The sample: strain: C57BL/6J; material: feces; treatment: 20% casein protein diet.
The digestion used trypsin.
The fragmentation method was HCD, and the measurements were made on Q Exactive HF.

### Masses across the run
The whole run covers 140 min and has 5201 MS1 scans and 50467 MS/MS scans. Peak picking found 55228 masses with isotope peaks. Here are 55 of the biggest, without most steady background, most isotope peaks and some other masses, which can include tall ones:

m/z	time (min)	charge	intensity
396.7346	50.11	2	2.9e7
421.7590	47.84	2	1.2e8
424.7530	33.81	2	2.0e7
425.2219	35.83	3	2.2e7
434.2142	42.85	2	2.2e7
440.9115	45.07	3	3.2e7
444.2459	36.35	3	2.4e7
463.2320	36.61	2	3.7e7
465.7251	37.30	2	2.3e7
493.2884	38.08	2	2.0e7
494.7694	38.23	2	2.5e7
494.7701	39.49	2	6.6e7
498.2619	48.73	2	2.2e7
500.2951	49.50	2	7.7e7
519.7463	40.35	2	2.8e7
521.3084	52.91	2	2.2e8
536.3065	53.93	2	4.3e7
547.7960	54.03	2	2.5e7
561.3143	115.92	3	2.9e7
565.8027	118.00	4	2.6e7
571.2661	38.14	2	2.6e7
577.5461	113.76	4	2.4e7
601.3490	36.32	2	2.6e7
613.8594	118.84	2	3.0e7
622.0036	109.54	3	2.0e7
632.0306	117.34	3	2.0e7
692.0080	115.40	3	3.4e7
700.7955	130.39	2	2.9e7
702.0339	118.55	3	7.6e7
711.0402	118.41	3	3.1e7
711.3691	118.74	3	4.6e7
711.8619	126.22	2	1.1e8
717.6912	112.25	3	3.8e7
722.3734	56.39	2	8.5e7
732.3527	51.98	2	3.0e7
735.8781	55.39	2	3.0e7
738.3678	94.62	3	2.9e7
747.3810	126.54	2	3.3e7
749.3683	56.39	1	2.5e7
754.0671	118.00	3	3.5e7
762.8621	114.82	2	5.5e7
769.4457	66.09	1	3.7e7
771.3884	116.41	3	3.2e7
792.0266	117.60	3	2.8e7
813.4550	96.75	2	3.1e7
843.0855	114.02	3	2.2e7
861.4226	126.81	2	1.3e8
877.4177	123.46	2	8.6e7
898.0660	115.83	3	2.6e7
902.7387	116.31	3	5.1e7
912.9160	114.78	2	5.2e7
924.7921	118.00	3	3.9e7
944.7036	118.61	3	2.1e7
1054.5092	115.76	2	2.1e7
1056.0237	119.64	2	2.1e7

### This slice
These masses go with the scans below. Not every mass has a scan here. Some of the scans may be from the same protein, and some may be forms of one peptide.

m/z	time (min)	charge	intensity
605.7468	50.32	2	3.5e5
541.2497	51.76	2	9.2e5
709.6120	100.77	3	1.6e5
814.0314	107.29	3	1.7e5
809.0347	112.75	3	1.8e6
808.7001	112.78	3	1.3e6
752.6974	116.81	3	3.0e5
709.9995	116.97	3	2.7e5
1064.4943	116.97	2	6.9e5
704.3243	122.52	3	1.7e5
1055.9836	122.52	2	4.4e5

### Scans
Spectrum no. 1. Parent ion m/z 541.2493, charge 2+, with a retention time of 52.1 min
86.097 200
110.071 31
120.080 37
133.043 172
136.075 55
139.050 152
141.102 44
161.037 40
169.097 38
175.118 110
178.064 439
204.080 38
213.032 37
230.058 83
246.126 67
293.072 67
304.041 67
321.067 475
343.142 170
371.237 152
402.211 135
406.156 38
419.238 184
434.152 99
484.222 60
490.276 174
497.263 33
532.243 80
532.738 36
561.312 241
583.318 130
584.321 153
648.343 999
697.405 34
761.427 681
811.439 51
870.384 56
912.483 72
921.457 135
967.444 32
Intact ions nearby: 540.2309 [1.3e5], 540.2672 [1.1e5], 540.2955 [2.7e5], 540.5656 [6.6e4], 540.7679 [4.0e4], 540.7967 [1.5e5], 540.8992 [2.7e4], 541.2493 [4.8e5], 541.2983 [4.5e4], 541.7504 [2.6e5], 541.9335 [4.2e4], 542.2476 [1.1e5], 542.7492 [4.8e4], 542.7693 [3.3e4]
Best hit: C[Carbamidomethyl]C[Carbamidomethyl]ISAAPFR
Confidence in the match: very high
Runners-up: n/a
Source protein: Keratin, type II cuticular Hb5 (Krt85, Q9Z2T6, Mus musculus) (or a close relative), a common contaminant
Assigned peaks: 86.097 is immonium L/I, 120.080 is immonium F, 133.043 is a1, 141.102 is internal AP-CO, 169.097 is internal AP, 175.118 is y1, 293.072 is a2, 321.067 is b2, 402.211 is y3-NH3, 406.156 is a3, 419.238 is y3, 434.152 is b3, 490.276 is y4, 532.243 is precursor-H2O++, 532.738 is precursor-NH3++, 561.312 is y5, 648.343 is y6, 761.427 is y7, 921.457 is y8

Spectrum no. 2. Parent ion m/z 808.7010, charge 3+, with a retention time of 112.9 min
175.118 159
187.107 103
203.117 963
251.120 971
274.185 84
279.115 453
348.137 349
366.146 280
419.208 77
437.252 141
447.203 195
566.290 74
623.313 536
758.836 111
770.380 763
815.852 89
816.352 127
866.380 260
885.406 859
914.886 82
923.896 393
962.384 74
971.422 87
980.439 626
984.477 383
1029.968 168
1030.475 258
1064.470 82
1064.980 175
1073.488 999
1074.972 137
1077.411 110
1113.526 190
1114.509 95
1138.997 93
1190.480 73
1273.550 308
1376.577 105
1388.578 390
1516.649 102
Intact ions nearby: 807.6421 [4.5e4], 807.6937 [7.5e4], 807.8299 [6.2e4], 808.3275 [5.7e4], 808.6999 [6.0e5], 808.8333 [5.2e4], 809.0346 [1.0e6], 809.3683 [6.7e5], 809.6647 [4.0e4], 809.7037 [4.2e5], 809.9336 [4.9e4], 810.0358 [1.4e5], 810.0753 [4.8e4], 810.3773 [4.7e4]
Best hit: FMSVLDTNKDC[Carbamidomethyl]EVDFGEYVR
Confidence in the match: very high
Runners-up: n/a
Source protein: Protein S100-A3 (S100a3, P62818, Mus musculus)
Assigned peaks: 175.118 is y1, 187.107 is internal SV, 251.120 is a2, 274.185 is y2, 279.115 is b2, 348.137 is b3-H2O, 366.146 is b3, 437.252 is y3, 447.203 is b4-H2O, 566.290 is y4, 623.313 is y5, 758.836 is y12++, 770.380 is y6, 815.852 is y13++, 816.352 is y13++ iso1, 866.380 is y14++, 885.406 is y7, 914.886 is y15-H2O++, 923.896 is y15++, 971.422 is y16-H2O++, 980.439 is y16++, 984.477 is y8, 1029.968 is y17++, 1030.475 is y17++ iso1, 1064.470 is y18-H2O++, 1064.980 is y18-NH3++, 1073.488 is y18++, 1113.526 is y9, 1138.997 is y19++, 1273.550 is y10, 1388.578 is y11, 1516.649 is y12

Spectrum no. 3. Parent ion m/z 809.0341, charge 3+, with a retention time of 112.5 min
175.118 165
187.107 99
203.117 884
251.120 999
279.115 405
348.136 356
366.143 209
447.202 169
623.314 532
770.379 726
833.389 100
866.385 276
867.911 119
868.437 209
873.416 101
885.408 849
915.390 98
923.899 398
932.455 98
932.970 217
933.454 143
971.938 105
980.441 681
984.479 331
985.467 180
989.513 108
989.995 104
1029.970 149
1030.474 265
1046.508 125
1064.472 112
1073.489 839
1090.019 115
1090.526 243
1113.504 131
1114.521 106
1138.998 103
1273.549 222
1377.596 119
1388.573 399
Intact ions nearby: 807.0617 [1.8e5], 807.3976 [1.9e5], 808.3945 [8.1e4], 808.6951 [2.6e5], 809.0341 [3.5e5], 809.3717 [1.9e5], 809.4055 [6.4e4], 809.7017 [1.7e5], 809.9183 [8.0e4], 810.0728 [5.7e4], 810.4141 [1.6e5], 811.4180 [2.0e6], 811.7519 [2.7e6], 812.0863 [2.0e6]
Best hit: FMSVLDTNKDC[Carbamidomethyl]EVDFGEYVR selected as M+1
Confidence in the match: very high
Runners-up: n/a
Source protein: Protein S100-A3 (S100a3, P62818, Mus musculus)
Assigned peaks: 175.118 is y1, 187.107 is internal SV, 251.120 is a2, 279.115 is b2, 348.136 is b3-H2O, 366.143 is b3, 447.202 is b4-H2O, 623.314 is y5, 770.379 is y6, 866.385 is y14++, 885.408 is y7, 915.390 is y15-NH3++, 923.899 is y15++, 971.938 is y16-NH3++, 980.441 is y16++, 984.479 is y8, 1029.970 is y17++, 1030.474 is y17++ iso1, 1064.472 is y18-H2O++, 1073.489 is y18++, 1113.504 is y9, 1138.998 is y19++, 1273.549 is y10, 1388.573 is y11

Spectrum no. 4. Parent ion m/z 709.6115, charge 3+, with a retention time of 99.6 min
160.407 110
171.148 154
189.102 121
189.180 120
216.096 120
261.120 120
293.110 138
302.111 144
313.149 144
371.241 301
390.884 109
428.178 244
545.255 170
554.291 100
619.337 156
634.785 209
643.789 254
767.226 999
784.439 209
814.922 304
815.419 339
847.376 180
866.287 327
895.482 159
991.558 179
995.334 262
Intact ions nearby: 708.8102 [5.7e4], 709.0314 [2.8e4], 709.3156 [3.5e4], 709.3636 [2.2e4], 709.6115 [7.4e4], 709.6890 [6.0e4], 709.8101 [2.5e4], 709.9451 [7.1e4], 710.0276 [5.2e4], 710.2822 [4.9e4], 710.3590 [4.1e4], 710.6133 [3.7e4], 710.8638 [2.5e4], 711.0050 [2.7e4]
Best hit: not identified

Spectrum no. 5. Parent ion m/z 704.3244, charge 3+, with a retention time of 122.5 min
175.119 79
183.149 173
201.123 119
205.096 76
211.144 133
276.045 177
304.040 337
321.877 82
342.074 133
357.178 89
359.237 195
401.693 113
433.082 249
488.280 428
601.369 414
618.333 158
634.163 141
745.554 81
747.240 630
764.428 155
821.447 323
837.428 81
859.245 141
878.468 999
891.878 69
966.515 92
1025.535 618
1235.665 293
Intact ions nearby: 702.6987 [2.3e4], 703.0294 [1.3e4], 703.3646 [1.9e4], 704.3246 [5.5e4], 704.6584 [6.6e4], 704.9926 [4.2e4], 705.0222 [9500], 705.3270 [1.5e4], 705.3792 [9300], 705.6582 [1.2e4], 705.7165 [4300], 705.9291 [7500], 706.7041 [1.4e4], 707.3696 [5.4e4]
Best hit: C[Pyro-carbamidomethyl]C[Carbamidomethyl]ESNLEPLFGGYIEALR
Confidence in the match: high
Runners-up: n/a
Source protein: Keratin, type II cuticular Hb5 (Krt85, Q9Z2T6, Mus musculus) (or a close relative), a common contaminant
Assigned peaks: 175.119 is y1, 183.149 is internal PL-CO, 205.096 is internal FG, 211.144 is internal PL, 276.045 is a2, 304.040 is b2, 357.178 is internal NLE, 359.237 is y3, 433.082 is b3, 488.280 is y4, 601.369 is y5, 618.333 is y11++, 634.163 is b5, 747.240 is b6, 764.428 is y6, 821.447 is y7, 859.245 is b7-NH3, 878.468 is y8, 1025.535 is y9, 1235.665 is y11

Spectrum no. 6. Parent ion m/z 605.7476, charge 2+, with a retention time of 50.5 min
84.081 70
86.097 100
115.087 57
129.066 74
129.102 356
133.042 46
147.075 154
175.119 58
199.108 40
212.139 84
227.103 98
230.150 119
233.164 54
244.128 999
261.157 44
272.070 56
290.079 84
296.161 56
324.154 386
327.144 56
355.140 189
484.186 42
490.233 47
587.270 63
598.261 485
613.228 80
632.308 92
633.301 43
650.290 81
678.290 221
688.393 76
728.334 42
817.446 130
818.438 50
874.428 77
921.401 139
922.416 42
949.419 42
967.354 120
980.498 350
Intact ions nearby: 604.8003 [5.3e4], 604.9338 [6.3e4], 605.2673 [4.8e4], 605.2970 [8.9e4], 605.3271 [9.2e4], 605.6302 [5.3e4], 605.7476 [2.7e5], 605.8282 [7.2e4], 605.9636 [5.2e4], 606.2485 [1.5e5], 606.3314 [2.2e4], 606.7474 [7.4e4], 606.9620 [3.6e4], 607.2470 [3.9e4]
Best hit: EC[Carbamidomethyl]PPEPPC[Carbamidomethyl]PQ
Confidence in the match: very high
Runners-up: n/a
Source protein: Protein S100-A3 (S100a3, P62818, Mus musculus)
Assigned peaks: 129.066 is y1-H2O, 133.042 is immonium C(cam), 147.075 is y1, 227.103 is y2-NH3, 244.128 is y2, 272.070 is b2-H2O, 290.079 is b2, 324.154 is internal PPE, 355.140 is internal C[Carbamidomethyl]PP, 484.186 is b4, 598.261 is y5, 613.228 is b5, 678.290 is internal PPEPPC[Carbamidomethyl], 921.401 is y8, 967.354 is b8

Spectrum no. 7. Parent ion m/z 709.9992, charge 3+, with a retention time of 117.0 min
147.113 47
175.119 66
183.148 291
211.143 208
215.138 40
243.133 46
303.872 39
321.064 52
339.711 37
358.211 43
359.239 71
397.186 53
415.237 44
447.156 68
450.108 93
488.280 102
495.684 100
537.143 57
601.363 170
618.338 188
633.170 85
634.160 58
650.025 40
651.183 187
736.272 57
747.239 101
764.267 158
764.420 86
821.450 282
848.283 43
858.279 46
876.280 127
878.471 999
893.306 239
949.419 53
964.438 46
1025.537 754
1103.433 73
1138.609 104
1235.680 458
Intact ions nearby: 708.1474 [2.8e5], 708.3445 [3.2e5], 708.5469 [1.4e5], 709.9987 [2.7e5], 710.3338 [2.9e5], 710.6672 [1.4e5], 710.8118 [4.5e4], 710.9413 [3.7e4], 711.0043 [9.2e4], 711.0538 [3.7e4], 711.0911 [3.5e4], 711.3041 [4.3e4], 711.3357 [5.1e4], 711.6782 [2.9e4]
Relative to scan 5, this peptide measures about 17.02 Da heavier. The peaks in common include that scan's y4, y5, y6, y7, y8, y9, y11 and y11++. Moved by the same mass: scan 5's b2 to 321.064, b3 to 450.108, b5 to 651.183, b6 to 764.267.
Best hit: C[Carbamidomethyl]C[Carbamidomethyl]ESNLEPLFGGYIEALR
Confidence in the match: very high
Runners-up: n/a
Source protein: Keratin, type II cuticular Hb5 (Krt85, Q9Z2T6, Mus musculus) (or a close relative), a common contaminant
Assigned peaks: 175.119 is y1, 183.148 is internal PL-CO, 211.143 is internal PL, 215.138 is internal LE-CO, 243.133 is internal LE, 321.064 is b2, 358.211 is internal PLF, 359.239 is y3, 450.108 is b3, 488.280 is y4, 537.143 is b4, 601.363 is y5, 618.338 is y11++, 633.170 is b5-H2O, 634.160 is b5-NH3, 651.183 is b5, 736.272 is a6, 747.239 is b6-NH3, 764.267 is b6, 764.420 is y6, 821.450 is y7, 876.280 is b7-NH3, 878.471 is y8, 893.306 is b7, 1025.537 is y9, 1103.433 is b9, 1138.609 is y10, 1235.680 is y11

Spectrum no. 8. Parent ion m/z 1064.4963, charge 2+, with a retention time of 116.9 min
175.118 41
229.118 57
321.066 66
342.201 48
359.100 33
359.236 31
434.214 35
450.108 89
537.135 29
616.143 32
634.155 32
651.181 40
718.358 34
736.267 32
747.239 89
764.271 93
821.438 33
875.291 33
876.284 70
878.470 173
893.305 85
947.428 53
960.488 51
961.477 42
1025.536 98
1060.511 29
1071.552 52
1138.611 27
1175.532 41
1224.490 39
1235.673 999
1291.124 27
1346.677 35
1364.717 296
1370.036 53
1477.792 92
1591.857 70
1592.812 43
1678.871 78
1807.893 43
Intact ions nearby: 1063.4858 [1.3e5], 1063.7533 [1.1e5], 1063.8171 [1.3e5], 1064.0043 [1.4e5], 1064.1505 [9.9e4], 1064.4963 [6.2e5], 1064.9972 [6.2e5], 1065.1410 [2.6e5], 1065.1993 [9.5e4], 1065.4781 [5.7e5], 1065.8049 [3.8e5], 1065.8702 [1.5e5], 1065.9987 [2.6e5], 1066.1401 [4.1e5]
Same neutral mass as scan 7, in a different charge state and at about the same time. Recurring here: that scan's b7, y1, y3, y7, y8, y9, y10 and y11.
Best hit: C[Carbamidomethyl]C[Carbamidomethyl]ESNLEPLFGGYIEALR
Confidence in the match: very high
Runners-up: n/a
Source protein: Keratin, type II cuticular Hb5 (Krt85, Q9Z2T6, Mus musculus) (or a close relative), a common contaminant
Assigned peaks: 175.118 is y1, 321.066 is b2, 359.236 is y3, 450.108 is b3, 537.135 is b4, 634.155 is b5-NH3, 651.181 is b5, 736.267 is a6, 747.239 is b6-NH3, 764.271 is b6, 821.438 is y7, 875.291 is b7-H2O, 876.284 is b7-NH3, 878.470 is y8, 893.305 is b7, 1025.536 is y9, 1138.611 is y10, 1235.673 is y11, 1346.677 is y12-H2O, 1364.717 is y12, 1477.792 is y13, 1591.857 is y14, 1678.871 is y15, 1807.893 is y16

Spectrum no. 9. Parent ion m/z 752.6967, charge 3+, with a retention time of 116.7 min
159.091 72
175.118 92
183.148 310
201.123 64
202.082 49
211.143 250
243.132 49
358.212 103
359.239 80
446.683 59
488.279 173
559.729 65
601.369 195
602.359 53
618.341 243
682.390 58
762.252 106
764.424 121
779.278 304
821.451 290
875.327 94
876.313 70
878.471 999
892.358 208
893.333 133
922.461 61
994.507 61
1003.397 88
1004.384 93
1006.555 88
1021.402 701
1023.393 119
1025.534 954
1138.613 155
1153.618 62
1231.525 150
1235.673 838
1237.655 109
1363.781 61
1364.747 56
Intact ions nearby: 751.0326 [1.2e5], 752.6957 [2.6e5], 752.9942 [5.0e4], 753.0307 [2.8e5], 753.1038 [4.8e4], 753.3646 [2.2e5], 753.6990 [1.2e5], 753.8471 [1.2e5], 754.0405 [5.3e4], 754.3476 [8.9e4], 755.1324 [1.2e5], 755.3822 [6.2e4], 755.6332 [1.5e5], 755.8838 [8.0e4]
Against scan 8, this peptide measures about 128.09 Da heavier. Recurring here: that scan's y1, y3, y7, y8, y9, y10 and y11. Moved by the same mass: scan 8's b5 to 779.278 (b6 here), b6 to 892.358 (b7 here), b7 to 1021.402 (b8 here).
Best hit: KC[Carbamidomethyl]C[Carbamidomethyl]ESNLEPLFGGYIEALR
Confidence in the match: very high
Runners-up: n/a
Source protein: Keratin, type II cuticular Hb5 (Krt85, Q9Z2T6, Mus musculus) (or a close relative), a common contaminant
Assigned peaks: 175.118 is y1, 183.148 is internal PL-CO, 202.082 is internal SN, 211.143 is internal PL, 243.132 is internal LE, 358.212 is internal PLF, 359.239 is y3, 446.683 is b7++, 488.279 is y4, 559.729 is b9++, 601.369 is y5, 618.341 is y11++, 762.252 is b6-NH3, 764.424 is y6, 779.278 is b6, 821.451 is y7, 875.327 is b7-NH3, 878.471 is y8, 892.358 is b7, 1003.397 is b8-H2O, 1004.384 is b8-NH3, 1021.402 is b8, 1025.534 is y9, 1138.613 is y10, 1231.525 is b10, 1235.673 is y11

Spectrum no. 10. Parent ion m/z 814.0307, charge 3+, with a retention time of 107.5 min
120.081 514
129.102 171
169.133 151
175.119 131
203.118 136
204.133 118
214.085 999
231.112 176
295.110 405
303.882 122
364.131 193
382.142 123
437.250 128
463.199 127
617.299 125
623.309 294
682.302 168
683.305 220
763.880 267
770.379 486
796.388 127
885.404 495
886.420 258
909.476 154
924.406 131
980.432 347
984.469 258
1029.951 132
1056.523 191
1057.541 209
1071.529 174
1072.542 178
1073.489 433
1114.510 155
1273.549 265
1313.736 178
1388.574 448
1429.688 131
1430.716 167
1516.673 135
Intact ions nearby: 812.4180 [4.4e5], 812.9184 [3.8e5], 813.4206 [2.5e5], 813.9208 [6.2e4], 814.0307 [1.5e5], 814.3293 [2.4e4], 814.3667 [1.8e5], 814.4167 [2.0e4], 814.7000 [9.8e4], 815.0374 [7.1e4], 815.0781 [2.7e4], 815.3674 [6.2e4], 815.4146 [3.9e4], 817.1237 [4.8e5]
Against scan 2, this peptide measures about 15.99 Da heavier. Recurring here: that scan's y6, y7, y8, y10, y11, y12, y16++ and y18++. Moved by the same mass: scan 2's b2 to 295.110, b3 to 382.142.
Best hit: FM[Oxidation]SVLDTNKDC[Carbamidomethyl]EVDFGEYVR
Confidence in the match: very high
Runners-up: n/a
Source protein: Protein S100-A3 (S100a3, P62818, Mus musculus)
Assigned peaks: 120.081 is immonium F, 175.119 is y1, 231.112 is b2-CH4SO, 295.110 is b2, 364.131 is b3-H2O, 382.142 is b3, 437.250 is y3, 463.199 is b4-H2O, 623.309 is y5, 770.379 is y6, 885.404 is y7, 924.406 is b8, 980.432 is y16++, 984.469 is y8, 1073.489 is y18++, 1273.549 is y10, 1388.574 is y11, 1516.673 is y12

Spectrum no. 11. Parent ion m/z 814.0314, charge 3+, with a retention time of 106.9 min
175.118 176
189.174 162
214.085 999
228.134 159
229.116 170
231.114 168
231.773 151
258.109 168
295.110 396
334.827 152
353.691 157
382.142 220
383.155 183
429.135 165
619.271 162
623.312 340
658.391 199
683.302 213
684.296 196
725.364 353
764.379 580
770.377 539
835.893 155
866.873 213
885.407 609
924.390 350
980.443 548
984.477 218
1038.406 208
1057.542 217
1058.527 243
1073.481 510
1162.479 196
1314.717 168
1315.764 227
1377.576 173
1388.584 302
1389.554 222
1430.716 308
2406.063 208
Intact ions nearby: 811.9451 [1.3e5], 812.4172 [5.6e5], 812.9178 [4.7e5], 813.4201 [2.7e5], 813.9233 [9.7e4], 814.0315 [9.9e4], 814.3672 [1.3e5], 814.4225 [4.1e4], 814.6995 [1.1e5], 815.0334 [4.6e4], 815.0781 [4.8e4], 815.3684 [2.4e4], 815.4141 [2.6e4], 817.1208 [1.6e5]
The same precursor as scan 10. The peaks in common include that scan's y1, y5, y6, y7, y8, y11, y16++ and y18++.
Best hit: FM[Oxidation]SVLDTNKDC[Carbamidomethyl]EVDFGEYVR
Confidence in the match: high
Runners-up: n/a
Source protein: Protein S100-A3 (S100a3, P62818, Mus musculus)
Assigned peaks: 175.118 is y1, 231.114 is b2-CH4SO, 295.110 is b2, 382.142 is b3, 623.312 is y5, 770.377 is y6, 885.407 is y7, 980.443 is y16++, 984.477 is y8, 1073.481 is y18++, 1388.584 is y11

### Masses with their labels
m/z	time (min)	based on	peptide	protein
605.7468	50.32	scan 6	EC[Carbamidomethyl]PPEPPC[Carbamidomethyl]PQ	S100a3
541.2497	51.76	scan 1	C[Carbamidomethyl]C[Carbamidomethyl]ISAAPFR	Krt85 (or a close relative), a contaminant
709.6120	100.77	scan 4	unassigned	-
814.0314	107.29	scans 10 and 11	FM[Oxidation]SVLDTNKDC[Carbamidomethyl]EVDFGEYVR	S100a3
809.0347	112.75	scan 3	FMSVLDTNKDC[Carbamidomethyl]EVDFGEYVR selected as M+1	S100a3
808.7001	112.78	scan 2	FMSVLDTNKDC[Carbamidomethyl]EVDFGEYVR	S100a3
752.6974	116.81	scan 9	KC[Carbamidomethyl]C[Carbamidomethyl]ESNLEPLFGGYIEALR	Krt85 (or a close relative), a contaminant
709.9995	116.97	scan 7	C[Carbamidomethyl]C[Carbamidomethyl]ESNLEPLFGGYIEALR	Krt85 (or a close relative), a contaminant
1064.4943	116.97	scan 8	C[Carbamidomethyl]C[Carbamidomethyl]ESNLEPLFGGYIEALR	Krt85 (or a close relative), a contaminant
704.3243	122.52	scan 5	C[Pyro-carbamidomethyl]C[Carbamidomethyl]ESNLEPLFGGYIEALR	Krt85 (or a close relative), a contaminant
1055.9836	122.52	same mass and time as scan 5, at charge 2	C[Pyro-carbamidomethyl]C[Carbamidomethyl]ESNLEPLFGGYIEALR	Krt85 (or a close relative), a contaminant

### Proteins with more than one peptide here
- Scans 1, 5, 7, 8 and 9: 3 peptides of Keratin, type II cuticular Hb5 (Krt85, Q9Z2T6, Mus musculus), a common contaminant. These scans cover residues 32-40 and 162-180 of its 507 residues.
- Scans 2, 3, 6, 10 and 11: 2 peptides of Protein S100-A3 (S100a3, P62818, Mus musculus). These scans cover residues 58-77 and 92-101 of its 101 residues.